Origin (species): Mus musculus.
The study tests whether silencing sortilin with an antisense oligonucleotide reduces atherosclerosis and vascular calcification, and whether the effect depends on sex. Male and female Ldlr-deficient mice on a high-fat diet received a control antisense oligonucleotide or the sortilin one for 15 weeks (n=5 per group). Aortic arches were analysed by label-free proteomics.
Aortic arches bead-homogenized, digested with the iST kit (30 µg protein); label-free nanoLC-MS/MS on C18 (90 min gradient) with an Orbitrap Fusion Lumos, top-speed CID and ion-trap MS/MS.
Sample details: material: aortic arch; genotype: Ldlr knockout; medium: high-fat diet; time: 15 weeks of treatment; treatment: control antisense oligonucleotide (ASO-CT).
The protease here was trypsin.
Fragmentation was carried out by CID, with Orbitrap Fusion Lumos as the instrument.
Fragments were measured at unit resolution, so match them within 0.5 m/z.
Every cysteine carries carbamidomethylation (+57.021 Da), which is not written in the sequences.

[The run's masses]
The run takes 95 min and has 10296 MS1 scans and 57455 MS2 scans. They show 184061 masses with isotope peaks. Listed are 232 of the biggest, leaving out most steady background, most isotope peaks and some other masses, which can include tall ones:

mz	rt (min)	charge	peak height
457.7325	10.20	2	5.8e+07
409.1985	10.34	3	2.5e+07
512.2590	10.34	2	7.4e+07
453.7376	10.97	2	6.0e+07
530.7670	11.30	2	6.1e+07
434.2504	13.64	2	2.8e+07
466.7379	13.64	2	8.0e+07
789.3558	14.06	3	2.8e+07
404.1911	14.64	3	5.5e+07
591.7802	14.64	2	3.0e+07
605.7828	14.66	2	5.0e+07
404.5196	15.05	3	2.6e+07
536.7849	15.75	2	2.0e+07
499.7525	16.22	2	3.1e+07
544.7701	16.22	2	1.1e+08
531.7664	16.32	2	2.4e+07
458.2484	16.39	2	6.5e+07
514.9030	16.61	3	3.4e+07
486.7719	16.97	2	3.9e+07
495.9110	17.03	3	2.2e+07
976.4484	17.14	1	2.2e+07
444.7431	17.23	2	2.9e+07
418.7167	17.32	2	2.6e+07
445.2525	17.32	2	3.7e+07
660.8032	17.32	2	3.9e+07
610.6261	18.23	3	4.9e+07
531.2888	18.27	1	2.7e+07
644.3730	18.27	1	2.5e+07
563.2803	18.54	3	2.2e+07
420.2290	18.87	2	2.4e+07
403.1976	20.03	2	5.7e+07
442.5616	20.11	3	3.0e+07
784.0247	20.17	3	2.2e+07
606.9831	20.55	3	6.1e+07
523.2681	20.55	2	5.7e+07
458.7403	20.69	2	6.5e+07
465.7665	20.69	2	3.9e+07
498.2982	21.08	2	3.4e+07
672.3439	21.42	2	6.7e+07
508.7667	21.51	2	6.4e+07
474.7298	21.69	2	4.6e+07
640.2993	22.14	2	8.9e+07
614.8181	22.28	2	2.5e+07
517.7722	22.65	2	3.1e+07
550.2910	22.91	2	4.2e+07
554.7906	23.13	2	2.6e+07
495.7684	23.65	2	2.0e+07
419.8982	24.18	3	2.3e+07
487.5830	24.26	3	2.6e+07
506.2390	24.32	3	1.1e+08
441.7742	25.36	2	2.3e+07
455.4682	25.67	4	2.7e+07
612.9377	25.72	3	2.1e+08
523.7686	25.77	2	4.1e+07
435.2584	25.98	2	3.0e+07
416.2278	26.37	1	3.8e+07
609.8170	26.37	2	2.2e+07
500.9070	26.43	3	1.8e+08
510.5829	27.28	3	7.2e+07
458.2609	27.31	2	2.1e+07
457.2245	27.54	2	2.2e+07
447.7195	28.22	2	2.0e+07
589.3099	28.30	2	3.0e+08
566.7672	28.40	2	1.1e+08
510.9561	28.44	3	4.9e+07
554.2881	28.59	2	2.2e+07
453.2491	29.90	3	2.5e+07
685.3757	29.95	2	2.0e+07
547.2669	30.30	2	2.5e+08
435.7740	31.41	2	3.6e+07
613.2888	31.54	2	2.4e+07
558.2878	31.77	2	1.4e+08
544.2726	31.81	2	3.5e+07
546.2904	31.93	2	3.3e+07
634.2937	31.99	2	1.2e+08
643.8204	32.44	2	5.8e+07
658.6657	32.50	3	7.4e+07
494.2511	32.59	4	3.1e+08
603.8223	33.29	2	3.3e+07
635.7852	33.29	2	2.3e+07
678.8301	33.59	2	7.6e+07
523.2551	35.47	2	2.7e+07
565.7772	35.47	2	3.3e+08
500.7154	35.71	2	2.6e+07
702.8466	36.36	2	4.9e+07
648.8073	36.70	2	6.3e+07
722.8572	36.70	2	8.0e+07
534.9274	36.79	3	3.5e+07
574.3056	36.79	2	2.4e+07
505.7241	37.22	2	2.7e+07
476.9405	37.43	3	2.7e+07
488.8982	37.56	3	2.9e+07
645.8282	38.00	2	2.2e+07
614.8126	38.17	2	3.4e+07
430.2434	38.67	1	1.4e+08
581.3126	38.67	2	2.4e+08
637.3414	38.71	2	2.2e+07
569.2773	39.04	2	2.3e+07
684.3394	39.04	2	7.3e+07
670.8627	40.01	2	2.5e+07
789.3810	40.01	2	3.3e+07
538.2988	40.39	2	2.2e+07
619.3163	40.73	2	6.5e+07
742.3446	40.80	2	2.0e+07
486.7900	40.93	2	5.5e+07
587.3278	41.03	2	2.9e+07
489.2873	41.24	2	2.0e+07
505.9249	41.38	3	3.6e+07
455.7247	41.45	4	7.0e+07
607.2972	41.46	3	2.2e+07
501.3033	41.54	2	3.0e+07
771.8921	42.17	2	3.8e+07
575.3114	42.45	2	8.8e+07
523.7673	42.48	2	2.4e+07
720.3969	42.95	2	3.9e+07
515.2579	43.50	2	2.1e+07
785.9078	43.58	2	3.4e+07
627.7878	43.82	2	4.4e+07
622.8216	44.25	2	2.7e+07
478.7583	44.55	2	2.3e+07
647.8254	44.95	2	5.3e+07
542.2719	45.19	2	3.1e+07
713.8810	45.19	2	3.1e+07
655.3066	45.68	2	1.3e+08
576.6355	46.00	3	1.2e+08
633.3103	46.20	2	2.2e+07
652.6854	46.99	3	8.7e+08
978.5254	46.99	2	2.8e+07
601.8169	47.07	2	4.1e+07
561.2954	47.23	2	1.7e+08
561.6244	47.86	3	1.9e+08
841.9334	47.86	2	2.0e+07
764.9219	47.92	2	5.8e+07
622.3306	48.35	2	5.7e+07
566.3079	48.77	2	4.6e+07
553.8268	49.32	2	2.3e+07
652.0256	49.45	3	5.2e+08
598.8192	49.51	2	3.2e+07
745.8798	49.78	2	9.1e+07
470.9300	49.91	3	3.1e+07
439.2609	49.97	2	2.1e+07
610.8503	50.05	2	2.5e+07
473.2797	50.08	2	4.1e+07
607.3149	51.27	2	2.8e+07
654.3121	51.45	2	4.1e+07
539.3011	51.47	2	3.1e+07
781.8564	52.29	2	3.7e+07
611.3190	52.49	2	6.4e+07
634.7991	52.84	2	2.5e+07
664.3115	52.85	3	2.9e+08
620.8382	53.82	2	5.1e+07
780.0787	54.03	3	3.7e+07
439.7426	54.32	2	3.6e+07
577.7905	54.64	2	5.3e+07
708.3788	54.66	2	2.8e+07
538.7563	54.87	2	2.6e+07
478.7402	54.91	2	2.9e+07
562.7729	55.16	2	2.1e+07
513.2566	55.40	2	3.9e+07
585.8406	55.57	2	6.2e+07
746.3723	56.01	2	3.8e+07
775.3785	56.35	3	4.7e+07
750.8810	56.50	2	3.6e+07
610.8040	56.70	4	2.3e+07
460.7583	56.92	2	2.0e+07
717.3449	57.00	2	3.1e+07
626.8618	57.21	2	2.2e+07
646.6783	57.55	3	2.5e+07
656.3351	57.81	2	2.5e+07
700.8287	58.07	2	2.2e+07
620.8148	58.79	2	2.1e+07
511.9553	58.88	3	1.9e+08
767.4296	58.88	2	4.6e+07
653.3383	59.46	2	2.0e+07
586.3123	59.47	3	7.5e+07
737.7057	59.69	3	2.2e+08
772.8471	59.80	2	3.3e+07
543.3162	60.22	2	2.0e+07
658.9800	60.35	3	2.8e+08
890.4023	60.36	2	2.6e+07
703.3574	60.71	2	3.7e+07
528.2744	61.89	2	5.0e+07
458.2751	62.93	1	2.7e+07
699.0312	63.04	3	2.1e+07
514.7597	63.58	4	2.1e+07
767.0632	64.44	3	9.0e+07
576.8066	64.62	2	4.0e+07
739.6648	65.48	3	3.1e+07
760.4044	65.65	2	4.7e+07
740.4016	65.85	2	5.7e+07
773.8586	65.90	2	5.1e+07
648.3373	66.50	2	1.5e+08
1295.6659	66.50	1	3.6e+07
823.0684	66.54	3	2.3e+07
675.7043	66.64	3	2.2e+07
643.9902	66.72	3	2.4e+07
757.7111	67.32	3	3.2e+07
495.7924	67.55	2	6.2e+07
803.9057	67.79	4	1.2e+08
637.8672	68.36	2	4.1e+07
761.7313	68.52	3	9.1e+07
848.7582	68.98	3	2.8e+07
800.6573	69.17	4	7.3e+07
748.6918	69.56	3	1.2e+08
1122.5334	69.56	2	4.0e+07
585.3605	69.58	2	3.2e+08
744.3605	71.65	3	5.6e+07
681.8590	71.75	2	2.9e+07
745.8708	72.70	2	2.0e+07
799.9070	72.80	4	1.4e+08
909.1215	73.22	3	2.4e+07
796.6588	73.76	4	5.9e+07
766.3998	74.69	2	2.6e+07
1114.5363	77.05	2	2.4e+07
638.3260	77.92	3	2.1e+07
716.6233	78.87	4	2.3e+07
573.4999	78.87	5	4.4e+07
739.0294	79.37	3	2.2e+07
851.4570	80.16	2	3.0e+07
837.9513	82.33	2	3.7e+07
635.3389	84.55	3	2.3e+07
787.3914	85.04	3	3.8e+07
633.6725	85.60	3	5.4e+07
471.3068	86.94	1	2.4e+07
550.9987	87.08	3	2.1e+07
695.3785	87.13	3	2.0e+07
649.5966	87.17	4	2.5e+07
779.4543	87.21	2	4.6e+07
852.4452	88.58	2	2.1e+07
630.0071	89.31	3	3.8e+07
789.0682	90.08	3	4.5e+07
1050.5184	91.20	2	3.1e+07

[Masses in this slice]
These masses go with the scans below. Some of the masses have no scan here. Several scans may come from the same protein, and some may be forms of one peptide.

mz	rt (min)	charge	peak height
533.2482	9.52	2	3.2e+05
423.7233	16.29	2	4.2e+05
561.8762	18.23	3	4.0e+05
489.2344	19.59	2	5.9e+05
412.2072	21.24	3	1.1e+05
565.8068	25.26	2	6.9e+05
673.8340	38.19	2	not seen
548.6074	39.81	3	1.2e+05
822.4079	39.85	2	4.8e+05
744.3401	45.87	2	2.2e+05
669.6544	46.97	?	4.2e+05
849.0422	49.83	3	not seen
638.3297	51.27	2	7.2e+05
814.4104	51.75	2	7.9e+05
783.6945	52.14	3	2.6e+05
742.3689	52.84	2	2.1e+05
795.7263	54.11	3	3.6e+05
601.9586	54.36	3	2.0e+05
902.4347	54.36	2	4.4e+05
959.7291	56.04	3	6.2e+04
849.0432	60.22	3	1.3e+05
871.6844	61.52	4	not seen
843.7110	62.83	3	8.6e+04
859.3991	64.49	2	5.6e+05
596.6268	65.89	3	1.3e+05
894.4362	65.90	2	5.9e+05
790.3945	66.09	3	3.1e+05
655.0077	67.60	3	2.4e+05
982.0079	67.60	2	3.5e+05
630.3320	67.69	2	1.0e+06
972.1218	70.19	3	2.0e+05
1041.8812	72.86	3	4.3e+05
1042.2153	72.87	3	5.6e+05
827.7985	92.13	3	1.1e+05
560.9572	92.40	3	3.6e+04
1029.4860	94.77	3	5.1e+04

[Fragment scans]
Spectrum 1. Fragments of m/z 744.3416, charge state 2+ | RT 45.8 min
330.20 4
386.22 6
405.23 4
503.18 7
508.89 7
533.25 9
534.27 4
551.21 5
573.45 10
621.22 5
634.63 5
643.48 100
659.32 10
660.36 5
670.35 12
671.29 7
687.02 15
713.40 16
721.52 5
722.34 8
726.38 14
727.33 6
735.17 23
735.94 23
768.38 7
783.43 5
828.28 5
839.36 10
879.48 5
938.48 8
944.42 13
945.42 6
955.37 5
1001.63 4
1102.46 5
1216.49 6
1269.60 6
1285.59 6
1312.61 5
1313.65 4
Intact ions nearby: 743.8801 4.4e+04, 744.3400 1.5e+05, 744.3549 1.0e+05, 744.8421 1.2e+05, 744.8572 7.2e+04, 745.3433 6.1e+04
Peptide: DSN[Deamidated]NLCLHFNPR
Probability: 0.50
Lower-ranked matches: DSNN[Deamidated]LCLHFNPR (prob. 0.45)
The fragments leave the site open.
Fragment assignments (top candidate):
386.22 y3
533.25 y4
534.27 y4 13C
643.48 y10^2+
670.35 y5
671.29 y5 13C
687.02 y11^2+
735.17 parent-H2O^2+
783.43 y6
938.48 b8-NH3
955.37 b8
1102.46 b9
1216.49 b10

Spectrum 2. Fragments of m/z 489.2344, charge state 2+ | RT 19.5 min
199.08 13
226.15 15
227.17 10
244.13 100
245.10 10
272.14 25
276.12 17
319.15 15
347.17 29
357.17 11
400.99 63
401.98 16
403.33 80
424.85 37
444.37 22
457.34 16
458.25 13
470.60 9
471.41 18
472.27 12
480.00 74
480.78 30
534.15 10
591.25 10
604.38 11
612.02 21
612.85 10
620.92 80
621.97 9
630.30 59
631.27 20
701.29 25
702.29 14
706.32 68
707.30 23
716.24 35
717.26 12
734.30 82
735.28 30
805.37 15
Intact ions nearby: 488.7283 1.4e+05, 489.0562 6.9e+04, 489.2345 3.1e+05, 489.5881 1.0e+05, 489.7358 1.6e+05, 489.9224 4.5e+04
Peptide: GDVDM[Oxidation]SLPK
Probability: 0.99
Lower-ranked matches: none in contention
Fragment assignments:
226.15 y2-H2O
244.13 y2 or a3
272.14 b3
357.17 y3
403.33 y7^2+
444.37 y4
480.00 parent-H2O^2+
534.15 b5
591.25 y5
706.32 y6
707.30 y6 13C
716.24 b7-H2O
717.26 b7-H2O 13C
734.30 b7
735.28 b7 13C
805.37 y7

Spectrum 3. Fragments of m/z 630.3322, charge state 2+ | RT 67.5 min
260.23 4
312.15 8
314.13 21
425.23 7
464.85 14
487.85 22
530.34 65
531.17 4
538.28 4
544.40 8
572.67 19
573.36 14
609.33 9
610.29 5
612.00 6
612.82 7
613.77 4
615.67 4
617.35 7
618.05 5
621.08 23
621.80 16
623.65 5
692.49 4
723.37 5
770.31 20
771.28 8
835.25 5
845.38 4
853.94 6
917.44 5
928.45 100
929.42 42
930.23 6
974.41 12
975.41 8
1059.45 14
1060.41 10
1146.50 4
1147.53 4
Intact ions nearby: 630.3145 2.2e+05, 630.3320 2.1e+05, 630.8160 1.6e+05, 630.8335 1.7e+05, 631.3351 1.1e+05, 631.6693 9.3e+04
Peptide: ISMPDVDLELK
Probability: 0.99
Lower-ranked matches: none in contention
Fragment assignments:
260.23 y2
314.13 b3-H2O
464.85 y8^2+
530.34 y9^2+
544.40 b5
617.35 y5
621.08 parent-H2O^2+
928.45 y8
929.42 y8 13C
1059.45 y9
1060.41 y9 13C
1146.50 y10

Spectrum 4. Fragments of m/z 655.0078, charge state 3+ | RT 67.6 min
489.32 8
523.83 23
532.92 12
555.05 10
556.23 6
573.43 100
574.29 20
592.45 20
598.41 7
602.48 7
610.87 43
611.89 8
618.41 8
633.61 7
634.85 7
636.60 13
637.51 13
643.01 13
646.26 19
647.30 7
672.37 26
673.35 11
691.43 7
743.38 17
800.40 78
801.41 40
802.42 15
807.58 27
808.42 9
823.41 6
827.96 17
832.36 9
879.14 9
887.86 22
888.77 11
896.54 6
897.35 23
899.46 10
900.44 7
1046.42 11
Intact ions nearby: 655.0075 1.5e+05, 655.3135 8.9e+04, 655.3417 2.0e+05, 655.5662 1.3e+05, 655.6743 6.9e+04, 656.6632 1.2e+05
Peptide: M[Oxidation]SGIDATTALSVGAPDVTLK
Probability: 0.90
Lower-ranked matches: none in contention
Fragment assignments:
489.32 b10^2+
523.83 b11-H2O^2+
532.92 b11^2+
573.43 b12-H2O^2+
610.87 b13^2+
636.60 y13^2+
646.26 b14^2+
672.37 y6
673.35 y6 13C
743.38 y7
800.40 y8
801.41 y8 13C
899.46 y9
900.44 y9 13C
1046.42 b11-H2O

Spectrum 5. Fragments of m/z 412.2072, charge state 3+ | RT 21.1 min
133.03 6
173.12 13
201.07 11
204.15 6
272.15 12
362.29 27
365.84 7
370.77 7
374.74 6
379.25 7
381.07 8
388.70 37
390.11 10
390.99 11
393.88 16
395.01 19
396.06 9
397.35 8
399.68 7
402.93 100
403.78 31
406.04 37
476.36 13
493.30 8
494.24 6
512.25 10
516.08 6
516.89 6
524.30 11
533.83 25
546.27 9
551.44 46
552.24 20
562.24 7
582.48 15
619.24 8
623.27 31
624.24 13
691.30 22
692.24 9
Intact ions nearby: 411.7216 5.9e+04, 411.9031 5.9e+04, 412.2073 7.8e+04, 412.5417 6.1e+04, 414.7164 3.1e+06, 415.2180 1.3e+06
Peptide: APDIDVHGPEGK
Probability: 0.99
Lower-ranked matches: none in contention
Fragment assignments:
204.15 y2
362.29 y7^2+
365.84 b7-H2O^2+
374.74 b7^2+
379.25 b4-H2O
388.70 y11^3+
397.35 b4
402.93 b8^2+
476.36 y9^2+
512.25 b5
533.83 y10^2+
582.48 y11^2+

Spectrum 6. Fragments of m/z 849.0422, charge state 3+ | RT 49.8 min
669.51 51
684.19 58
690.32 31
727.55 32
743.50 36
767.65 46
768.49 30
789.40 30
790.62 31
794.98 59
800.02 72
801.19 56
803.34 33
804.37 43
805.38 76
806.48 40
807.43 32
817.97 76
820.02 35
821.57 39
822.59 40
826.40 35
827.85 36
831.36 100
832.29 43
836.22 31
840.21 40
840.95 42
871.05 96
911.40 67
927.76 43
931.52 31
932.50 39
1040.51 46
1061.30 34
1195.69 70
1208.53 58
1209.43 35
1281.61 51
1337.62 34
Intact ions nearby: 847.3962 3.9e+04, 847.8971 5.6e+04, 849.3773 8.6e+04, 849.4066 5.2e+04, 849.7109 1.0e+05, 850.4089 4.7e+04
Peptide: MEGGSTEIGAQM[Oxidation]PSLEGGLSTSDM[Oxidation]K
Probability: 0.80
Lower-ranked matches: M[Oxidation]EGGSTEIGAQMPSLEGGLSTSDM[Oxidation]K (prob. 0.10)
The fragments leave the site open.
Fragment assignments (top candidate):
669.51 y13^2+
684.19 y6
805.38 b8
806.48 b8 13C
817.97 b16^2+
871.05 y17^2+
911.40 y9
927.76 y18^2+
931.52 b19^2+
1040.51 y10
1208.53 b12
1209.43 b12 13C
1337.62 y13

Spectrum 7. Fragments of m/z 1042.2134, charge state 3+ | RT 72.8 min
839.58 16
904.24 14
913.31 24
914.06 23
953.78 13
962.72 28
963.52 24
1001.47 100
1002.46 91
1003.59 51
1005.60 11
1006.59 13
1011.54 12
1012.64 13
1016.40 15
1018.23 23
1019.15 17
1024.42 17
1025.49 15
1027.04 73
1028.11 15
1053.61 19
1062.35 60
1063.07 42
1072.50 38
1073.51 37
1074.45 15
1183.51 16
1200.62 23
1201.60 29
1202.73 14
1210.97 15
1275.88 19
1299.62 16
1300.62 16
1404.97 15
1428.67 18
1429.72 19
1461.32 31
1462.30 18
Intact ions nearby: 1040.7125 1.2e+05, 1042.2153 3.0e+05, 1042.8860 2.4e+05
Peptide: GGIRVPGVDVSSSLGAGSVEVQ[Deamidated]APSLQSGDIGK
Probability: 0.40
Lower-ranked matches: GGIRVPGVDVSSSLGAGSVEVQAPSLQSGDIGK isolated at M+1 (prob. 0.05)
Fragment assignments (top candidate):
839.58 b19-H2O^2+
913.31 b20^2+
962.72 b21^2+
1001.47 y10
1018.23 b22-H2O^2+
1027.04 b22^2+
1053.61 b23-H2O^2+
1062.35 b23^2+
1072.50 y11
1183.51 y12-H2O or a13
1201.60 y12
1202.73 y12 13C
1210.97 b26^2+
1300.62 y13
1404.97 b30^2+
1429.72 y14
1461.32 b31^2+

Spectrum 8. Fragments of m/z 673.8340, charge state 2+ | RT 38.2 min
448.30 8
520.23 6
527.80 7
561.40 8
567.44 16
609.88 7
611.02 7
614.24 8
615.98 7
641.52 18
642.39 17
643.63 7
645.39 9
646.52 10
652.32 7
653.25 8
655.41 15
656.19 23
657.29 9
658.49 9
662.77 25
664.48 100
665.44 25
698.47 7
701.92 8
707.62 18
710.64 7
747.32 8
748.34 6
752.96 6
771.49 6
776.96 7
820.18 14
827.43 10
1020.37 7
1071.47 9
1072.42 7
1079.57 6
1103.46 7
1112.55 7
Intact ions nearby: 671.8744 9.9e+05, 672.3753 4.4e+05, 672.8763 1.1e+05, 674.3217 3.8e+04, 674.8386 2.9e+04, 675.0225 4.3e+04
Peptide: unassigned

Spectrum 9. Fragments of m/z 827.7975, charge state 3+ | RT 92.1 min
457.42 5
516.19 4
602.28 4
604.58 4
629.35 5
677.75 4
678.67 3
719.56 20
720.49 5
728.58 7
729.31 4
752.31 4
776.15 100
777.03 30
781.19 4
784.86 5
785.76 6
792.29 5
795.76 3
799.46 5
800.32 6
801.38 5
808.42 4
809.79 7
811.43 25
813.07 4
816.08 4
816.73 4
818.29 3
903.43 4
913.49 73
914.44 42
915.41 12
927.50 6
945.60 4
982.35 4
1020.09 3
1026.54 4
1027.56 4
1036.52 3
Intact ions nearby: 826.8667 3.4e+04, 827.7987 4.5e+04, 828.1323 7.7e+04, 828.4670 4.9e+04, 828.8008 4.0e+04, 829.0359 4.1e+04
Peptide: PTM[Oxidation]AVIGLVQSLGATIPITDLQAR
Probability: 0.80
Lower-ranked matches: P[Oxidation]TMAVIGLVQSLGATIPITDLQAR (prob. 0.05)
The fragments leave the site open.
Fragment assignments (top candidate):
516.19 b5
602.28 y5
629.35 b6
719.56 b15-H2O^2+ or y14-H2O^2+
776.15 b16-H2O^2+
799.46 b8
913.49 y8
914.44 y8 13C

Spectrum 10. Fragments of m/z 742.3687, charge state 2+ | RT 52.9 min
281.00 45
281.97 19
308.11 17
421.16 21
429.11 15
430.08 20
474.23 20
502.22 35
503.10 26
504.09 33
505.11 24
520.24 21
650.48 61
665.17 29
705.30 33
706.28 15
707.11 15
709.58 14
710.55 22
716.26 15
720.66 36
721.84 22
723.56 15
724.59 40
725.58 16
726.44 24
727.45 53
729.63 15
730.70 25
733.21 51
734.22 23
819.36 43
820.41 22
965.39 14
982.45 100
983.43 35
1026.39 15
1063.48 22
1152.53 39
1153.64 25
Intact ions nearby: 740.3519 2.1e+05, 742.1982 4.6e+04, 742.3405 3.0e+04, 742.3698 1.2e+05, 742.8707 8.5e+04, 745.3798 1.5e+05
Peptide: unknown

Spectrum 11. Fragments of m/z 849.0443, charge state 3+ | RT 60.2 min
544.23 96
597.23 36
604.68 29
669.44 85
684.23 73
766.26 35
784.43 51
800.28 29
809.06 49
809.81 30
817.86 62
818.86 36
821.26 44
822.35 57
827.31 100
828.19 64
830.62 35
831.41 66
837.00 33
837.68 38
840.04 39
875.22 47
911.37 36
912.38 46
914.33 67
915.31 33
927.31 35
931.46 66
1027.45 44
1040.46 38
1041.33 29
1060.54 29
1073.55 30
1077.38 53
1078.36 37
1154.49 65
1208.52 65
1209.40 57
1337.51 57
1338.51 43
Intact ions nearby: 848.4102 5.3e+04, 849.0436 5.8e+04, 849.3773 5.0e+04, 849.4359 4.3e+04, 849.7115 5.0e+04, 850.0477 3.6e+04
Peptide: M[Oxidation]EGGSTEIGAQMPSLEGGLSTSDM[Oxidation]K
Probability: 0.55
Lower-ranked matches: MEGGSTEIGAQM[Oxidation]PSLEGGLSTSDM[Oxidation]K (prob. 0.35)
The fragments leave the site open.
Fragment assignments (top candidate):
597.23 y5
604.68 b12^2+
669.44 y13^2+
684.23 y6
817.86 b16^2+
821.26 b8
875.22 b18^2+
911.37 y9
931.46 b19^2+
1040.46 y10
1041.33 y10 13C
1077.38 b11
1078.36 b11 13C
1208.52 b12
1209.40 b12 13C
1337.51 y13
1338.51 y13 13C

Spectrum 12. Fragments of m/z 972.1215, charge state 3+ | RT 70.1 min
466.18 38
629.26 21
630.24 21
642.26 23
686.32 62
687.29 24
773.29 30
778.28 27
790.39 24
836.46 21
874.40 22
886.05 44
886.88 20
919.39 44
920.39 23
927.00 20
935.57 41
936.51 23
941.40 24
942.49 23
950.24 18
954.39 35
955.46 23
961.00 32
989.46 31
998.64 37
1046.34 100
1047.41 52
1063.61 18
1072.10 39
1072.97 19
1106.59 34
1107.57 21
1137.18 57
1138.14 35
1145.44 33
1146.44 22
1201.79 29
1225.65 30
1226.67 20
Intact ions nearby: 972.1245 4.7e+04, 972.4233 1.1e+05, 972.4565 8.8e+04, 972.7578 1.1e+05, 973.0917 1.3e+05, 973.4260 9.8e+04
Peptide: GDINIEGPSM[Oxidation]NIEGPELNVECPEGSLK
Probability: 0.90
Lower-ranked matches: none in contention
Fragment assignments:
630.24 y6
642.26 b6
773.29 y7-NH3
778.28 b8-H2O
790.39 y7
886.05 y16^2+
919.39 y8
920.39 y8 13C
989.46 b19-H2O^2+
998.64 b19^2+
1137.18 y21^2+
1201.79 y22^2+

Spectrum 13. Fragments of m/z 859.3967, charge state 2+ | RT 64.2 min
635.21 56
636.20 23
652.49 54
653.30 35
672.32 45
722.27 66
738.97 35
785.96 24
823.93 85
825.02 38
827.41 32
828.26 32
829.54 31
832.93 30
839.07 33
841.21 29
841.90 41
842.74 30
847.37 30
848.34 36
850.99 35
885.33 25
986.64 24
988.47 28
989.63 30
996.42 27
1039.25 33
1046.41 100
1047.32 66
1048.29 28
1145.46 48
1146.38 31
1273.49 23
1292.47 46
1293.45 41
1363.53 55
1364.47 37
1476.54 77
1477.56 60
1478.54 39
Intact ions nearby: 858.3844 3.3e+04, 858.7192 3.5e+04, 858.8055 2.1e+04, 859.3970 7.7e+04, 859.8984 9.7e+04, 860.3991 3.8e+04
Peptide: no reliable match

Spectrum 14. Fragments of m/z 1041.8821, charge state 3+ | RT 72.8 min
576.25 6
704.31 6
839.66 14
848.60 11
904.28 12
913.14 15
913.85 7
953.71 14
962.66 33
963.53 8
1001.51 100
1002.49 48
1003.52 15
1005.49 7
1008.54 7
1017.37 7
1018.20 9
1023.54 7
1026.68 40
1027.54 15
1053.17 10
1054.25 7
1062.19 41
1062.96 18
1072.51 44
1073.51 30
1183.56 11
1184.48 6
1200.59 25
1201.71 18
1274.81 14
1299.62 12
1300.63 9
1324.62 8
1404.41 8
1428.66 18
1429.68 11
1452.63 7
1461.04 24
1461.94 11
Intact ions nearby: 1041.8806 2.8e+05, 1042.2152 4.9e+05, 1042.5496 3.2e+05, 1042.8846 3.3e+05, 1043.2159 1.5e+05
Peptide: GGIRVPGVDVSSSLGAGSVEVQAPSLQSGDIGK
Probability: 0.90
Lower-ranked matches: none in contention
Fragment assignments:
576.25 y6
704.31 y7
839.66 b19-H2O^2+
848.60 b19^2+
913.14 b20^2+
953.71 b21-H2O^2+
962.66 b21^2+
1001.51 y10
1002.49 y10 13C
1026.68 b22^2+
1053.17 b23-H2O^2+
1062.19 b23^2+
1072.51 y11
1073.51 y11 13C
1183.56 y12-NH3 or a13
1200.59 y12
1201.71 y12 13C
1274.81 b27^2+
1299.62 y13
1300.63 y13 13C
1324.62 b14
1404.41 b30^2+
1428.66 y14
1429.68 y14 13C
1452.63 b16
1461.04 b31^2+

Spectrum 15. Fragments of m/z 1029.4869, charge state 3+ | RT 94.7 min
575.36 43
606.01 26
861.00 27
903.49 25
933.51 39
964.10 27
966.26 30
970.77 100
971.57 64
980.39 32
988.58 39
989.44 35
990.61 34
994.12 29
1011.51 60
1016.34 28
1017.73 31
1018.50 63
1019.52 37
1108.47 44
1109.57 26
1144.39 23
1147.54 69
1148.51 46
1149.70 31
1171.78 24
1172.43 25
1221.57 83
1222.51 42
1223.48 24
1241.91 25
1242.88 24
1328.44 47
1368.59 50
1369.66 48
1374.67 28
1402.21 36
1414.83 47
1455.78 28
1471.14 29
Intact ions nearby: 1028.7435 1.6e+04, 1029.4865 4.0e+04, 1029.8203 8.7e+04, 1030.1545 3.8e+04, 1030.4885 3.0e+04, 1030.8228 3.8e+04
Peptide: YPDETPLYEIFSQENLEDNDVSDILK
Probability: 0.90
Lower-ranked matches: none in contention
Fragment assignments:
575.36 y5
903.49 y8
933.51 y16^2+
970.77 b16^2+
1018.50 y9
1019.52 y9 13C
1108.47 b9
1109.57 b9 13C
1147.54 y10
1148.51 y10 13C
1221.57 b10
1222.51 b10 13C
1368.59 b11
1369.66 b11 13C
1374.67 y12
1455.78 b12
1471.14 b25^2+

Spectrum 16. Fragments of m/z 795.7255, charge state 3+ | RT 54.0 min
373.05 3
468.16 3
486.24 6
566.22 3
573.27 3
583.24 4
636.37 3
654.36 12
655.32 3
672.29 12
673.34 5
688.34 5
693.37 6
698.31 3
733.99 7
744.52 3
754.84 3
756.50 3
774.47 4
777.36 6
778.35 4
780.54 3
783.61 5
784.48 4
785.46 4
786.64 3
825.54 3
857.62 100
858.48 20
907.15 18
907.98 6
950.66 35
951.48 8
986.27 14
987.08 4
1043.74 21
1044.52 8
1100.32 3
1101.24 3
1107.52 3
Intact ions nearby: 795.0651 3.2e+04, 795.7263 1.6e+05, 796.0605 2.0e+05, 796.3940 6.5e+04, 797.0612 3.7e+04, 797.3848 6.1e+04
Peptide: GEIDASVPEM[Oxidation]EADLRGPQVDIK
Probability: 0.90
Lower-ranked matches: none in contention
Fragment assignments:
468.16 b5-H2O
486.24 b5
573.27 b6
654.36 b7-H2O
655.32 b7-H2O 13C
672.29 b7
673.34 b7 13C
744.52 y13^2+
756.50 y7
857.62 y15^2+
907.15 y16^2+
950.66 y17^2+
986.27 y18^2+
1043.74 y19^2+
1100.32 y20^2+

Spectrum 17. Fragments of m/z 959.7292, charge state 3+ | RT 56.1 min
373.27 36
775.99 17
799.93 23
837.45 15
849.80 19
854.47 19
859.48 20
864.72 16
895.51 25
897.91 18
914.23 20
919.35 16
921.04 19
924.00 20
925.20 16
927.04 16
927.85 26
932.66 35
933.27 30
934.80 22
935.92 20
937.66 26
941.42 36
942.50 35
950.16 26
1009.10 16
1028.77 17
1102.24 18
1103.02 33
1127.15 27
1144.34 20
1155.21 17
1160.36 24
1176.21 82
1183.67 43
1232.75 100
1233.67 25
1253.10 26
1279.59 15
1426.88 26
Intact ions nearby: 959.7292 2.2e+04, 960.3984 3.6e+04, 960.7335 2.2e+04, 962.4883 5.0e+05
Peptide: ADVQLFM[Oxidation]ADDAYSHHS[Phospho]GVDYADPEK
Probability: 0.60
Lower-ranked matches: ADVQLFM[Oxidation]ADDAYS[Phospho]HHSGVDYADPEK (prob. 0.15)
The fragments leave the site open.
Fragment assignments (top candidate):
373.27 y3
837.45 y7
859.48 b15^2+
897.91 y23^3+
919.35 y8-NH3
1028.77 y18^2+
1102.24 y19^2+
1127.15 y20-H3PO4^2+
1160.36 y10
1176.21 y20^2+
1183.67 y21-H3PO4^2+
1232.75 y21^2+
1253.10 b22^2+
1279.59 y11-H2O

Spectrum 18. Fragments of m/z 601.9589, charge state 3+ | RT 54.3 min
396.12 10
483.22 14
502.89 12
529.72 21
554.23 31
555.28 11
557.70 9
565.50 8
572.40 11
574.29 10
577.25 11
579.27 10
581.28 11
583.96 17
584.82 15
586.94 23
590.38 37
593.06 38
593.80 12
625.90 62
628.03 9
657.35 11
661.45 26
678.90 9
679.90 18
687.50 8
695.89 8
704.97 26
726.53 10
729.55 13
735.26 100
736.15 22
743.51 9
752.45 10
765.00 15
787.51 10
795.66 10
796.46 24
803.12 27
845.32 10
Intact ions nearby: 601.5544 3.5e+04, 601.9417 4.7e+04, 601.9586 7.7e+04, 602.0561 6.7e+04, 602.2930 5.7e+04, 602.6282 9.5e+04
Peptide: GPQISAPSM[Oxidation]DFNLEGPK
Probability: 0.90
Lower-ranked matches: none in contention
Fragment assignments:
396.12 b4
483.22 b5
554.23 b6
555.28 b6 13C
574.29 b11^2+
577.25 y10^2+
625.90 y11^2+
657.35 y6
661.45 y12^2+
704.97 y13^2+
752.45 b14^2+ or y14-H2O^2+

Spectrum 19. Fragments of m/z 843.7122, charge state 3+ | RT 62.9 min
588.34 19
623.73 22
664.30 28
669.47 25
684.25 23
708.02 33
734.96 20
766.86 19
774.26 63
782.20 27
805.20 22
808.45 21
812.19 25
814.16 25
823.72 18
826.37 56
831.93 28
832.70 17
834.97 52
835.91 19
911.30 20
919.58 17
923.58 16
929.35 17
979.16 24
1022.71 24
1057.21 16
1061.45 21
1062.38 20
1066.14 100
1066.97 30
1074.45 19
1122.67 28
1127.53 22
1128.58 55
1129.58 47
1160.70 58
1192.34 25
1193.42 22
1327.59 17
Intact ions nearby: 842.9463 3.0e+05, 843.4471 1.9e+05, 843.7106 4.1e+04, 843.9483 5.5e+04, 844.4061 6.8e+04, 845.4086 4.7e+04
Peptide: MEGGSTEIGAQMPSLEGGLSTSDM[Oxidation]K
Probability: 0.90
Lower-ranked matches: none in contention
Fragment assignments:
669.47 y13^2+
684.25 y6
734.96 y14^2+
805.20 b8
911.30 y9
919.58 y18^2+
923.58 b19^2+
1061.45 b11
1192.34 b12
1193.42 b12 13C

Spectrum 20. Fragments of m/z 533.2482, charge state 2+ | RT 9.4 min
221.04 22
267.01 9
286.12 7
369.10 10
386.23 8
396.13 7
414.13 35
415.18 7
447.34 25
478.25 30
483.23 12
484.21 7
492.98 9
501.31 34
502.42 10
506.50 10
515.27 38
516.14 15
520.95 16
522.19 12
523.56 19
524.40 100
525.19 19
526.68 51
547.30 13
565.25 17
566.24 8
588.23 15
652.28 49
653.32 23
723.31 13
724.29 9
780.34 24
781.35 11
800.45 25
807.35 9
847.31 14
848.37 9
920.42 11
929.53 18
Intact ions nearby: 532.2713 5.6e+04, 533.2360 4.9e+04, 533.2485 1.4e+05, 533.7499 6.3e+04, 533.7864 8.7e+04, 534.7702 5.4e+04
Peptide: GDLGASSPSM[Oxidation]K
Probability: 0.99
Lower-ranked matches: none in contention
Fragment assignments:
286.12 b3
386.23 a5
396.13 b5-H2O
414.13 b5
415.18 b5 13C
447.34 y9^2+
478.25 y4
483.23 b6-H2O
501.31 b6
502.42 b6 13C
524.40 parent-H2O^2+
565.25 y5
566.24 y5 13C
588.23 b7
652.28 y6
653.32 y6 13C
723.31 y7
780.34 y8
781.35 y8 13C

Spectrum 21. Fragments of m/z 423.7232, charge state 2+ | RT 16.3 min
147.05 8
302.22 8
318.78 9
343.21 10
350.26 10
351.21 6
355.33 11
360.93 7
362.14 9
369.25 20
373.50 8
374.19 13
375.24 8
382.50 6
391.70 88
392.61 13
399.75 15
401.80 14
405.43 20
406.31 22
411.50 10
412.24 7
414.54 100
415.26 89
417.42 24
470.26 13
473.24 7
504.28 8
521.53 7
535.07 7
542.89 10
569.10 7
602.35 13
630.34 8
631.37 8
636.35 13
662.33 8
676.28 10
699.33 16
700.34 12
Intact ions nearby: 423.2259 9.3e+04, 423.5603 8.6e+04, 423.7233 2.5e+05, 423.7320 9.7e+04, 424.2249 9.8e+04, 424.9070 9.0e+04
Peptide: M[Oxidation]PEVNIK
Probability: 0.99
Lower-ranked matches: none in contention
Fragment assignments:
147.05 y1
350.26 y6^2+
374.19 y3 or b3
414.54 parent-H2O^2+
569.10 b5-H2O
602.35 y5
699.33 y6

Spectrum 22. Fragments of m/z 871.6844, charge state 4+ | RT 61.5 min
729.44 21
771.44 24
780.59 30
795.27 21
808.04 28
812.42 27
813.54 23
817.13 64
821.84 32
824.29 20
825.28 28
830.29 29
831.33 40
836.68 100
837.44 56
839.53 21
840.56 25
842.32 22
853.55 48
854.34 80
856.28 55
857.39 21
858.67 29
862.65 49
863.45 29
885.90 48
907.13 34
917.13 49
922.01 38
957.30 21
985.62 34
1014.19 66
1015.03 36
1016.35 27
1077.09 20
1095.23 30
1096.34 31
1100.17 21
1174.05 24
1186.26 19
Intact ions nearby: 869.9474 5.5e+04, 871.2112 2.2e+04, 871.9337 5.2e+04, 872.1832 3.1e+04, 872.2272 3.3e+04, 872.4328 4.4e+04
Peptide: NSPPPSSYPSVENTGGAVAGPHPGGSLLPTDEGLPK
Probability: 0.90
Lower-ranked matches: none in contention
Fragment assignments:
808.04 y16^2+
824.29 y26^3+
830.29 b8
856.28 y8
857.39 y8 13C
907.13 b19^2+
957.30 y20^2+
985.62 y21^2+
1014.19 y22^2+ or b10
1186.26 y25^2+

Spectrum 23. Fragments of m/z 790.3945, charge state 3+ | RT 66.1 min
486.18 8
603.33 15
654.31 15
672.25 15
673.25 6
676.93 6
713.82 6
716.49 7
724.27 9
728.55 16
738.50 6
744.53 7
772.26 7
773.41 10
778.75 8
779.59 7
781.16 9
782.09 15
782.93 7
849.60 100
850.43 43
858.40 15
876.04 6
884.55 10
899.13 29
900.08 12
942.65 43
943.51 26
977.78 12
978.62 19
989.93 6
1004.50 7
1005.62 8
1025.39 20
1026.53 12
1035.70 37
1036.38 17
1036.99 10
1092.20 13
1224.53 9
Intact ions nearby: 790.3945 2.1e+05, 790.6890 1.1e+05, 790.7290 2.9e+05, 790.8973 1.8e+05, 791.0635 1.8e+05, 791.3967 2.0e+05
Against scan 16, this peptide measures about 15.99 Da lighter. Recurring here: that scan's b5 and b7. Shifted by that mass, divided by the ion's charge: scan 16's y15^2+ to 849.60, y16^2+ to 899.13, y17^2+ to 942.65, y19^2+ to 1035.70, y20^2+ to 1092.20.
Peptide: GEIDASVPEMEADLRGPQVDIK
Probability: 0.90
Lower-ranked matches: none in contention
Fragment assignments:
486.18 b5
654.31 b7-H2O
672.25 b7
673.25 b7 13C
738.50 y7-H2O
849.60 y15^2+
884.55 b17^2+
899.13 y16^2+
942.65 y17^2+
1025.39 y9
1026.53 y9 13C
1035.70 y19^2+
1092.20 y20^2+

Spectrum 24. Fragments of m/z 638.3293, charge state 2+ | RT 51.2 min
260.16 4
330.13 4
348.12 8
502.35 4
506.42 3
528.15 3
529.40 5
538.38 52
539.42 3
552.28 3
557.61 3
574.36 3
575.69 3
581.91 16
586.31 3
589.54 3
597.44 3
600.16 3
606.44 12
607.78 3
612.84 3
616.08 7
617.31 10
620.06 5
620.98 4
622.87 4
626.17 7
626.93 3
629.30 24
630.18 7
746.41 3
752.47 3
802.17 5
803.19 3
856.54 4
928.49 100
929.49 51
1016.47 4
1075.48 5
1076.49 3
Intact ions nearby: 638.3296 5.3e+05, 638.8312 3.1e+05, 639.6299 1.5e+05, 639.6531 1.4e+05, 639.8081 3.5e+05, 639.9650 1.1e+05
Against scan 3, the neutral mass is about 15.99 Da heavier. Shared peaks include scan 3's y2, y5 and y8. Moved by the same mass, divided by the ion's charge: scan 3's y9 to 1075.48, y9^2+ to 538.38.
Peptide: ISM[Oxidation]PDVDLELK
Probability: 0.99
Lower-ranked matches: none in contention
Fragment assignments:
260.16 y2
330.13 b3-H2O
348.12 b3
502.35 y4
538.38 y9^2+
581.91 y10^2+
617.31 y5
629.30 parent-H2O^2+
928.49 y8
929.49 y8 13C
1016.47 b9
1075.48 y9
1076.49 y9 13C

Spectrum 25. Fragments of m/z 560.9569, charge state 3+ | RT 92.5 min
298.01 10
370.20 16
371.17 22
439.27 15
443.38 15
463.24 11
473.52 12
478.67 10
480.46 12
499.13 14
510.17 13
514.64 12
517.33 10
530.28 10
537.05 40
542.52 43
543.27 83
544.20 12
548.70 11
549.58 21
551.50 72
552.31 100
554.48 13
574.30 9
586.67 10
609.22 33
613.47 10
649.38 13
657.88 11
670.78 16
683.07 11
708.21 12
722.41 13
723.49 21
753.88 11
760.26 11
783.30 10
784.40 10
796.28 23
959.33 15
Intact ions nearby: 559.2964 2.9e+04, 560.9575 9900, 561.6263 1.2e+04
Peptide: M[Oxidation]STYLLAYIVSEFK
Probability: 0.99
Lower-ranked matches: none in contention
Fragment assignments:
443.38 y7^2+
478.67 y8^2+
480.46 b8^2+
499.13 b4
510.17 y4
537.05 b9^2+
609.22 y5
722.41 y6
796.28 b7
959.33 b8

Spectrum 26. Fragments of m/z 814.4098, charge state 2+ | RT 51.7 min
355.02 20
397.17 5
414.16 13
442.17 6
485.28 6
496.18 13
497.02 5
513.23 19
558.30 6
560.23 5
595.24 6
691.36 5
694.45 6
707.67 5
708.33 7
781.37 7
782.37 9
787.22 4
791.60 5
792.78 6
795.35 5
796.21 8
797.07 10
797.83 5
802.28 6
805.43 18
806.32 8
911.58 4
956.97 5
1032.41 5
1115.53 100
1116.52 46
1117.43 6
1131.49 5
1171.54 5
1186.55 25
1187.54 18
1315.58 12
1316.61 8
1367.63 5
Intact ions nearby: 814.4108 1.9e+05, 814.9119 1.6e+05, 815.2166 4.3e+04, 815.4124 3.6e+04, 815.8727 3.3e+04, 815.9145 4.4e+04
Peptide: VNVEAPNVNMEGLGGK
Probability: 0.99
Lower-ranked matches: none in contention
Fragment assignments:
414.16 a4 or y5-NH3
442.17 b4
485.28 a5
496.18 b5-NH3
497.02 b5-NH3 13C
513.23 b5
558.30 y11^2+
560.23 y6
691.36 y7
795.35 a8
1115.53 y11
1116.52 y11 13C
1186.55 y12
1187.54 y12 13C
1315.58 y13
1316.61 y13 13C
1367.63 b13

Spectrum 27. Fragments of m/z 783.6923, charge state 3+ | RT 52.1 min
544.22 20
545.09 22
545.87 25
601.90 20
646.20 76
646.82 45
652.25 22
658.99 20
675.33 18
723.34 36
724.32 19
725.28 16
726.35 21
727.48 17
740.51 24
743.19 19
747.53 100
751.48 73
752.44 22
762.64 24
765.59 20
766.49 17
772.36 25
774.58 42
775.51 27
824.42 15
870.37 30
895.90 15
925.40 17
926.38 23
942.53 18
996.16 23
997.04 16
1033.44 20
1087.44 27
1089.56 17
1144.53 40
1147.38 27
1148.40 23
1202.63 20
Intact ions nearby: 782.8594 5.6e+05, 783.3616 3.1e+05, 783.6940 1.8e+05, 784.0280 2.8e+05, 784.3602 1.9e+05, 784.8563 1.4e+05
Peptide: FPNRLNM[Oxidation]EAINYM[Oxidation]AADGDFK
Probability: 0.90
Lower-ranked matches: none in contention
Fragment assignments:
601.90 b10^2+
652.25 y6
658.99 b11^2+
723.34 y7
724.32 y7 13C
740.51 b12^2+
870.37 y8
942.53 b16^2+
996.16 y17^2+
1033.44 y9
1089.56 b9
1147.38 y10
1148.40 y10 13C
1202.63 b10

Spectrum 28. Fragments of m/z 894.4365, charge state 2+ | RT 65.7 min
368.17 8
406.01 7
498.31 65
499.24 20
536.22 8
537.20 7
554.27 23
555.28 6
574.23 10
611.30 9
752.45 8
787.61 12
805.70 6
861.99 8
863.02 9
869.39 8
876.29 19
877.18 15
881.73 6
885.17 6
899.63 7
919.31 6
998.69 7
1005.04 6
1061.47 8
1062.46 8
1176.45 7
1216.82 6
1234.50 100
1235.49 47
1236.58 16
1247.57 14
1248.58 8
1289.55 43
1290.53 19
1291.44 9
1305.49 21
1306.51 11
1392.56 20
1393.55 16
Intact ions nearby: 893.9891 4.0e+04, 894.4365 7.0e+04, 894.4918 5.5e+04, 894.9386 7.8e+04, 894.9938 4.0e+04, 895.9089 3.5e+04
Peptide: GPQISAPSMDFNLEGPK
Probability: 0.90
Lower-ranked matches: none in contention
Fragment assignments:
368.17 a4
536.22 b6-H2O
554.27 b6
555.28 b6 13C
869.39 b9
919.31 y8
1234.50 y11
1235.49 y11 13C
1305.49 y12
1306.51 y12 13C
1392.56 y13
1393.55 y13 13C

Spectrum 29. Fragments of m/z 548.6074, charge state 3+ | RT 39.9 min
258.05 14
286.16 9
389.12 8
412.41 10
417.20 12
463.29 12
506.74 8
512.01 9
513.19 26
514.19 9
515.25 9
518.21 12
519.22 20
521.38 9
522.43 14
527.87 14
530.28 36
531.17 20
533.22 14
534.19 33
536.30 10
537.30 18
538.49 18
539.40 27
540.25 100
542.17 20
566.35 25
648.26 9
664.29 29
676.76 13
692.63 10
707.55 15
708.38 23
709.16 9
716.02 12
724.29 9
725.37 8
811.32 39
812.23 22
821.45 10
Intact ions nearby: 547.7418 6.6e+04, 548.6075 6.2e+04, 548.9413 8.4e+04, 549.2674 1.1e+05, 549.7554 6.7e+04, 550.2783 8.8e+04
Peptide: VNVEAPNVNM[Oxidation]EGLGGK
Probability: 0.90
Lower-ranked matches: none in contention
Fragment assignments:
412.41 b8^2+
513.19 b5
514.19 b5 13C
534.19 b10-H2O^2+
566.35 y11^2+
692.63 b13^2+
716.02 y14^2+
724.29 b7
821.45 y8

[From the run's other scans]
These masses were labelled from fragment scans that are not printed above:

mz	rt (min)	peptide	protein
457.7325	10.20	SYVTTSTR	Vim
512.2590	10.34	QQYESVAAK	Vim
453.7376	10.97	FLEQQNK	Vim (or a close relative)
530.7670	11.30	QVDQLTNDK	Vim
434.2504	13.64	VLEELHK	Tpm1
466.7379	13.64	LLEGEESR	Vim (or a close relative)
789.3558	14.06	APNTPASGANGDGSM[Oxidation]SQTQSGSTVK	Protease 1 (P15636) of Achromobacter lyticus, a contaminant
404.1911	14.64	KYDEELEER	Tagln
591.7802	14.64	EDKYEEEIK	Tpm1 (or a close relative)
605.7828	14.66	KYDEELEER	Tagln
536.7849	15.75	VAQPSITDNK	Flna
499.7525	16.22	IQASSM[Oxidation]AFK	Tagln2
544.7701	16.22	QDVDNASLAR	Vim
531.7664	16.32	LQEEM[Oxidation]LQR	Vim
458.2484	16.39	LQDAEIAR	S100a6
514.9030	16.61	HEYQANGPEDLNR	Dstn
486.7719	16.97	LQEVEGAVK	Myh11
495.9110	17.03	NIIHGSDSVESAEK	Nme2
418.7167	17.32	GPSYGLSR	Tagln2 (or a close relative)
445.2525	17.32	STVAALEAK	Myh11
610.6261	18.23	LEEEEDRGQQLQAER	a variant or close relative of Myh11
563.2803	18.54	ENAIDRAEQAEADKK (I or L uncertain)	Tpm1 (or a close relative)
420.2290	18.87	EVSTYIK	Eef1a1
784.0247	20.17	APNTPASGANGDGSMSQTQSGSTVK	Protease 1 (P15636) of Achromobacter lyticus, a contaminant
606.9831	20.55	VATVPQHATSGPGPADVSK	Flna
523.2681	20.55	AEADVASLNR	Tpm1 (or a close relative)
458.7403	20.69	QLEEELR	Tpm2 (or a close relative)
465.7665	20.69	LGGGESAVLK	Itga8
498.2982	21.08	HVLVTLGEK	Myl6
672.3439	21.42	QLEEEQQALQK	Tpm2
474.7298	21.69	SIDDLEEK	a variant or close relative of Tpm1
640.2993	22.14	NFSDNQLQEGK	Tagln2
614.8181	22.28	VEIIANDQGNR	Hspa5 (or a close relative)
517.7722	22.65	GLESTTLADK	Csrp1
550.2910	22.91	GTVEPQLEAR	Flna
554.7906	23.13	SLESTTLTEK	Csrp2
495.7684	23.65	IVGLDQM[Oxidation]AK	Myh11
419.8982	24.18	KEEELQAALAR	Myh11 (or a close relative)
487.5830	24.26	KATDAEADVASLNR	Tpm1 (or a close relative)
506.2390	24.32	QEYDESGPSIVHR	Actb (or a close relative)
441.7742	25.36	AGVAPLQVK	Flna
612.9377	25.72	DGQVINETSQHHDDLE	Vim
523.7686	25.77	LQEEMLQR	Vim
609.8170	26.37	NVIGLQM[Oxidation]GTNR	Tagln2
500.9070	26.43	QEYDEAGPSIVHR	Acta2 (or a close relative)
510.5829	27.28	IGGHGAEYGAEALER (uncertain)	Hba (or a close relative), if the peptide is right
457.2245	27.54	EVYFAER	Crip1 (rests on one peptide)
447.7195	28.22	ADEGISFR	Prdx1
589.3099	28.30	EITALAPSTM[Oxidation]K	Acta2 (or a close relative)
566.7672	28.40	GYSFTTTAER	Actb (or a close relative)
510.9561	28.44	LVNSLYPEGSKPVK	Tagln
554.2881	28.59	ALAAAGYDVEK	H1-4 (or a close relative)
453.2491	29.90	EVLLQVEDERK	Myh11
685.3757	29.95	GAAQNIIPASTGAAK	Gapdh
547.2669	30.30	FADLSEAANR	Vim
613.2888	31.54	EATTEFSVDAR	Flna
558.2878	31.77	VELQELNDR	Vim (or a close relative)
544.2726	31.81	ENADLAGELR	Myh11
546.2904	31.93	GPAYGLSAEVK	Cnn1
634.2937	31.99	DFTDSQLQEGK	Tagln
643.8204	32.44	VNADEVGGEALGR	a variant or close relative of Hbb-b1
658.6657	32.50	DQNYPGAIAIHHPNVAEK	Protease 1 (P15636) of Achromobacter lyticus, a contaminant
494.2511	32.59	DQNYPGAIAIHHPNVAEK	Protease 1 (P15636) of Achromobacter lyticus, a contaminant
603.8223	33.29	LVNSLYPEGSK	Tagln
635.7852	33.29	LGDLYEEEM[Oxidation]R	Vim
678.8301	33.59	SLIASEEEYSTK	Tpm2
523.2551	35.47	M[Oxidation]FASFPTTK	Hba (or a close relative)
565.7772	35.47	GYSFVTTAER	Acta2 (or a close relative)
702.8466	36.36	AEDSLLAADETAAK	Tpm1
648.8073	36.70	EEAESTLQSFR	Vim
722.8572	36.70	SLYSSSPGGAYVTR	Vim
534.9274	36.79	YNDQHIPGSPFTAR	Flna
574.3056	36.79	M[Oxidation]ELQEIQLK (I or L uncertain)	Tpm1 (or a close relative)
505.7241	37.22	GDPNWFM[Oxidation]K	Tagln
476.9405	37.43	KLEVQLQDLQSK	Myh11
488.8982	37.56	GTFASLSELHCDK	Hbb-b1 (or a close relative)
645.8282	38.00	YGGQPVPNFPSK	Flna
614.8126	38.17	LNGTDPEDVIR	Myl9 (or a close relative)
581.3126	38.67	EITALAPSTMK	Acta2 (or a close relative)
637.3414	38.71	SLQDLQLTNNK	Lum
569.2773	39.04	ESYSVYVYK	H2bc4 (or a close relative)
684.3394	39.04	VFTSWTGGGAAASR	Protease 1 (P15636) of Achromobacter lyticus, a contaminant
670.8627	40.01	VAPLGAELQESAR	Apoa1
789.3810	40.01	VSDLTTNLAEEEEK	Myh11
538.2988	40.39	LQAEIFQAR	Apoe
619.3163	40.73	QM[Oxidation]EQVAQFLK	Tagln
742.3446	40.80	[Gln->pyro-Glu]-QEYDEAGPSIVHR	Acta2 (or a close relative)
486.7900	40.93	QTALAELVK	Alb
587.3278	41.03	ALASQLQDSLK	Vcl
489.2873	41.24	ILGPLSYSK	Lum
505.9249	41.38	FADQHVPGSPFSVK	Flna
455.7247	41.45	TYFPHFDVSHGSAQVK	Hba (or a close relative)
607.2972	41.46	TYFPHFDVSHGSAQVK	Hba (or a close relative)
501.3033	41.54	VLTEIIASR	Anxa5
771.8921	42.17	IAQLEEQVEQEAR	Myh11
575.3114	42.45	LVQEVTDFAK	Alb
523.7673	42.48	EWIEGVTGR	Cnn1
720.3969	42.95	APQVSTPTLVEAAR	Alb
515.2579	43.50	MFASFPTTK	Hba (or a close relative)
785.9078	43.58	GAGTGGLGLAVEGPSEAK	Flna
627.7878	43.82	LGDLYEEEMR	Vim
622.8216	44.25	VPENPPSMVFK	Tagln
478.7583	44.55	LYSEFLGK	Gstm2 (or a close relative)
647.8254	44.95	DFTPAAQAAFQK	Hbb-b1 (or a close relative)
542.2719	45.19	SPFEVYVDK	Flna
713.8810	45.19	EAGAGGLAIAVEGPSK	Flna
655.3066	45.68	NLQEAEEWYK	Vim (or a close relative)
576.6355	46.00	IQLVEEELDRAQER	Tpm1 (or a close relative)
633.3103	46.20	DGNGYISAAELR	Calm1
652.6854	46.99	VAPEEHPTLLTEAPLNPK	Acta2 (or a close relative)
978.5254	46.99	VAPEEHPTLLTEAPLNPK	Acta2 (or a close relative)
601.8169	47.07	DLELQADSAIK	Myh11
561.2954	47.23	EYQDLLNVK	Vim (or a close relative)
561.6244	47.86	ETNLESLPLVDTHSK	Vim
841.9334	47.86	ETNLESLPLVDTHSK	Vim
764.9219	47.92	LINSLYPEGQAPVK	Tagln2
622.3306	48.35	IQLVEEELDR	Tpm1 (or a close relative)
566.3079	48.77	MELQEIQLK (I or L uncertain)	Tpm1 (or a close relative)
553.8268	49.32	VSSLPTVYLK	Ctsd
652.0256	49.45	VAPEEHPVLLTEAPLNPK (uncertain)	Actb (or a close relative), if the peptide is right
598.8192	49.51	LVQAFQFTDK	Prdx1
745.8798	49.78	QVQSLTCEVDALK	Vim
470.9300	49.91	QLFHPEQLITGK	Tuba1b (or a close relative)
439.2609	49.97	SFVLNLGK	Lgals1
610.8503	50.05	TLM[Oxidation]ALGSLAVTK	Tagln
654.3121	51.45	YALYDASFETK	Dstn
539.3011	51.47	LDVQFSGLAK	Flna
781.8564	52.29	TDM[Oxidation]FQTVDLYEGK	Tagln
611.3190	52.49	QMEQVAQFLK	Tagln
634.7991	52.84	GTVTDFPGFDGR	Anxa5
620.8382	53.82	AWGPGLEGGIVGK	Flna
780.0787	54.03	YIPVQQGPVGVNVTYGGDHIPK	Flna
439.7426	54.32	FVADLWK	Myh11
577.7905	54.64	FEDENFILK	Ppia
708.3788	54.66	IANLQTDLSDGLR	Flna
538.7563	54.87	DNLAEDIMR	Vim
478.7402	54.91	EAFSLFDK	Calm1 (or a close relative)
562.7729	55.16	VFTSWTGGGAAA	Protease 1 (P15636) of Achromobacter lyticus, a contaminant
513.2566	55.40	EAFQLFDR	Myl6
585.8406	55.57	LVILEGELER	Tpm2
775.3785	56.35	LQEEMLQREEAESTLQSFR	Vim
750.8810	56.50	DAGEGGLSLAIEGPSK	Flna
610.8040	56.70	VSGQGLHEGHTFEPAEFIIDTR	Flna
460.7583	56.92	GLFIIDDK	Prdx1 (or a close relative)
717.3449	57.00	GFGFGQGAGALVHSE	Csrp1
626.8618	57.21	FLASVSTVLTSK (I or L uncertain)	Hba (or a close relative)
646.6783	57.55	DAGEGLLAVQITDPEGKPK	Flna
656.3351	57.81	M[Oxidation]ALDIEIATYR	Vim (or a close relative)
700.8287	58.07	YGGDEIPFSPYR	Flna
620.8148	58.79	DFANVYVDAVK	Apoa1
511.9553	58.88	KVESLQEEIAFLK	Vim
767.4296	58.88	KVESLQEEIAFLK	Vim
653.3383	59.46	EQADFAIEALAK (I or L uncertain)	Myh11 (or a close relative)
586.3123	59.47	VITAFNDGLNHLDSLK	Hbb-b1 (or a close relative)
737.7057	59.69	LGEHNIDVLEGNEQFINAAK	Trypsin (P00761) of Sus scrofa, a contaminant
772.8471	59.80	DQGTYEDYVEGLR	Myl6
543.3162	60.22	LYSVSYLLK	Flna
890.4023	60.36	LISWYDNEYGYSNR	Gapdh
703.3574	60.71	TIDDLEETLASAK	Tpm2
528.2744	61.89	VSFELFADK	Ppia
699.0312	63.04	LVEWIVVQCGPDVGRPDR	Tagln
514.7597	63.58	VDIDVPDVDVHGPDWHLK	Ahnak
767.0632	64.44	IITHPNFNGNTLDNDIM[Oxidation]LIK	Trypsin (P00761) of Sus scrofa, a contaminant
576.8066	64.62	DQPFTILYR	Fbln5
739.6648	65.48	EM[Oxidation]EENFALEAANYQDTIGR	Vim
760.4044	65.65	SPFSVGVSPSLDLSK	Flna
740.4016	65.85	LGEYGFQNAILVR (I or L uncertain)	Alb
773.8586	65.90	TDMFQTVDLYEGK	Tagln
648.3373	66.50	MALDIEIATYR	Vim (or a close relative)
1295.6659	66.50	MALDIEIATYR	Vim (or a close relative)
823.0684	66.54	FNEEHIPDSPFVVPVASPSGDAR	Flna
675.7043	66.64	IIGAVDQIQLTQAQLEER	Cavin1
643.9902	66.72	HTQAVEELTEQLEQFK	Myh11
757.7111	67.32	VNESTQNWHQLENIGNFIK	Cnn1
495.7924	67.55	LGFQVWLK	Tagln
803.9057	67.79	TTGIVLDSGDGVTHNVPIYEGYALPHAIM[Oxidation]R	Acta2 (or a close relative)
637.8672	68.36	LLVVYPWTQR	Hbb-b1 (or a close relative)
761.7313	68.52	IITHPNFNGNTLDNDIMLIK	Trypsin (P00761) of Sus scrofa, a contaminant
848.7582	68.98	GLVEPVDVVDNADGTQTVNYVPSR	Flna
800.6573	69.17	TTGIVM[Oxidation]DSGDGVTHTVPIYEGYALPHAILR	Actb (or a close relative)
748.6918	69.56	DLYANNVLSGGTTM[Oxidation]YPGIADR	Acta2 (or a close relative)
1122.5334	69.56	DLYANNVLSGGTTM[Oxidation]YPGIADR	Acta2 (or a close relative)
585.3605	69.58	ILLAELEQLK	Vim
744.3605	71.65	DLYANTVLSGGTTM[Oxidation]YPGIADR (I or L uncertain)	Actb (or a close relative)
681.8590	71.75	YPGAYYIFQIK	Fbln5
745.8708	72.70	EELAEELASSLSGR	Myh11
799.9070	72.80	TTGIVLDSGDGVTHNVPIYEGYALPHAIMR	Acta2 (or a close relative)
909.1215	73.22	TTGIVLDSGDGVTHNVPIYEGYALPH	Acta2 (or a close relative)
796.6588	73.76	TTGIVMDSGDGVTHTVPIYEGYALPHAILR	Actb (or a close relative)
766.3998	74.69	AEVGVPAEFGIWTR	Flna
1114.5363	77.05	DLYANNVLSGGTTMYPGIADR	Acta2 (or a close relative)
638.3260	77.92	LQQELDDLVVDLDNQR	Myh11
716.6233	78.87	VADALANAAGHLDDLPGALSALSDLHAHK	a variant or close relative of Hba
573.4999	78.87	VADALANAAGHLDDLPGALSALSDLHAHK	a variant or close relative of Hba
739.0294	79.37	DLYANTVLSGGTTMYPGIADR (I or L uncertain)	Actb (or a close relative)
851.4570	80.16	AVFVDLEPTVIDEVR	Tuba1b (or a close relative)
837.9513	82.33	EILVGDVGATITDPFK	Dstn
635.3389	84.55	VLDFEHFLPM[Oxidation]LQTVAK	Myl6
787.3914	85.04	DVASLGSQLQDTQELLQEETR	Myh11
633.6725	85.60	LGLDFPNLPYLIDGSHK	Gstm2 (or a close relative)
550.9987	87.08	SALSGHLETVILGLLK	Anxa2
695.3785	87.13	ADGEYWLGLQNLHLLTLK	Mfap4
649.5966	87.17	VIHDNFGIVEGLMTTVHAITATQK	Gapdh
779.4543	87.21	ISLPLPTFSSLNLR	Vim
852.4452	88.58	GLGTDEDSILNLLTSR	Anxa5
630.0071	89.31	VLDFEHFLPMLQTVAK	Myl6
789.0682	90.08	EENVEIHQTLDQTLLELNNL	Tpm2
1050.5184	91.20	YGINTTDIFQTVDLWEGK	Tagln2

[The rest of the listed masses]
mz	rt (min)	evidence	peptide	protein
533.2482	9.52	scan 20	GDLGASSPSM[Oxidation]K	Ahnak
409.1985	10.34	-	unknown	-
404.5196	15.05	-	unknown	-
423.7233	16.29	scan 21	M[Oxidation]PEVNIK	Ahnak
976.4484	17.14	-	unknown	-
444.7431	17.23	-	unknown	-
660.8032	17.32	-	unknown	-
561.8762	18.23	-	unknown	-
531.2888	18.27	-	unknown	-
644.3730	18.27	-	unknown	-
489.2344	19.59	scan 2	GDVDM[Oxidation]SLPK	Ahnak
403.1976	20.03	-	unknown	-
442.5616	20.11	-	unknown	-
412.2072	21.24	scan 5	APDIDVHGPEGK	Ahnak
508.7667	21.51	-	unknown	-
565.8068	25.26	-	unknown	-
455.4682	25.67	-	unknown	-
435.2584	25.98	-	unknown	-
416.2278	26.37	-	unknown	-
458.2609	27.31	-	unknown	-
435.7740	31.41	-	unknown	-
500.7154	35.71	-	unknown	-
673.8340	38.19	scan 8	unknown	-
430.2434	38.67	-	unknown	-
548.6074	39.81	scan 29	VNVEAPNVNM[Oxidation]EGLGGK	Ahnak
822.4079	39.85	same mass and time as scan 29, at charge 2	VNVEAPNVNM[Oxidation]EGLGGK	Ahnak
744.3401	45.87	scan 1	DSN[Deamidated]NLCLHFNPR (site uncertain)	Lgals1
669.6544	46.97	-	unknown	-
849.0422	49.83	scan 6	MEGGSTEIGAQM[Oxidation]PSLEGGLSTSDM[Oxidation]K (site uncertain)	Ahnak
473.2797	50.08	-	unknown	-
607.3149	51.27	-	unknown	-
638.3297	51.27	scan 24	ISM[Oxidation]PDVDLELK	Ahnak
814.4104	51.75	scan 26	VNVEAPNVNMEGLGGK	Ahnak
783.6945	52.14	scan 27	FPNRLNM[Oxidation]EAINYM[Oxidation]AADGDFK	Lgals1
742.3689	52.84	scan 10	unknown	-
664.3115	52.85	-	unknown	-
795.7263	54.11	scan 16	GEIDASVPEM[Oxidation]EADLRGPQVDIK	Ahnak
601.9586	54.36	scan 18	GPQISAPSM[Oxidation]DFNLEGPK	Ahnak
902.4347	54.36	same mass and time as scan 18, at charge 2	GPQISAPSM[Oxidation]DFNLEGPK	Ahnak
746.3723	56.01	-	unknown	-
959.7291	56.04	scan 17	ADVQLFM[Oxidation]ADDAYSHHS[Phospho]GVDYADPEK (uncertain)	Cav2, if the peptide is right
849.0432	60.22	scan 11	M[Oxidation]EGGSTEIGAQMPSLEGGLSTSDM[Oxidation]K (site uncertain)	Ahnak
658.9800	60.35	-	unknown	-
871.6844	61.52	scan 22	NSPPPSSYPSVENTGGAVAGPHPGGSLLPTDEGLPK	Ndufv3
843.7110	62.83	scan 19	MEGGSTEIGAQMPSLEGGLSTSDM[Oxidation]K	Ahnak
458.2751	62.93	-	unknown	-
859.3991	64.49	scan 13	unknown	-
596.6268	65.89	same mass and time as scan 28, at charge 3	GPQISAPSMDFNLEGPK	Ahnak
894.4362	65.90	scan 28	GPQISAPSMDFNLEGPK	Ahnak
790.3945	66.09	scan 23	GEIDASVPEMEADLRGPQVDIK	Ahnak
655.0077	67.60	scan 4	M[Oxidation]SGIDATTALSVGAPDVTLK	Ahnak
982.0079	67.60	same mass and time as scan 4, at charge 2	M[Oxidation]SGIDATTALSVGAPDVTLK	Ahnak
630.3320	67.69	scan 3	ISMPDVDLELK	Ahnak
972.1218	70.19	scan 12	GDINIEGPSM[Oxidation]NIEGPELNVECPEGSLK	Ahnak
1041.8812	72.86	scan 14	GGIRVPGVDVSSSLGAGSVEVQAPSLQSGDIGK	Ahnak
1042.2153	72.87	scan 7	GGIRVPGVDVSSSLGAGSVEVQ[Deamidated]APSLQSGDIGK (only a guess)	Ahnak, if the peptide is right
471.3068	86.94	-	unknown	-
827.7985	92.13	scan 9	PTM[Oxidation]AVIGLVQSLGATIPITDLQAR (site uncertain)	Fmo3
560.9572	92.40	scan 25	M[Oxidation]STYLLAYIVSEFK	Anpep
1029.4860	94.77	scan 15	YPDETPLYEIFSQENLEDNDVSDILK	Rwdd1

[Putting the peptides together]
- Scans 1 and 27: 2 peptides of Galectin-1 (Lgals1, P16045). These scans cover residues 38-49 and 109-128 of its 135 residues.
- Scans 2, 3, 4, 5, 6, 11, 12, 14, 16, 18, 19, 20, 21, 23, 24, 26, 28 and 29: 12 peptides of AHNAK nucleoprotein (Ahnak, E9Q616). These scans cover residues 273-305, 665-680, 1909-1930, 2835-2843, 2937-2943, 2992-3003, 3229-3255, 4627-4637, 5028-5052, 5093-5103, 5127-5146 and 5224-5240 of its 5656 residues. Scan 7 may belong here too.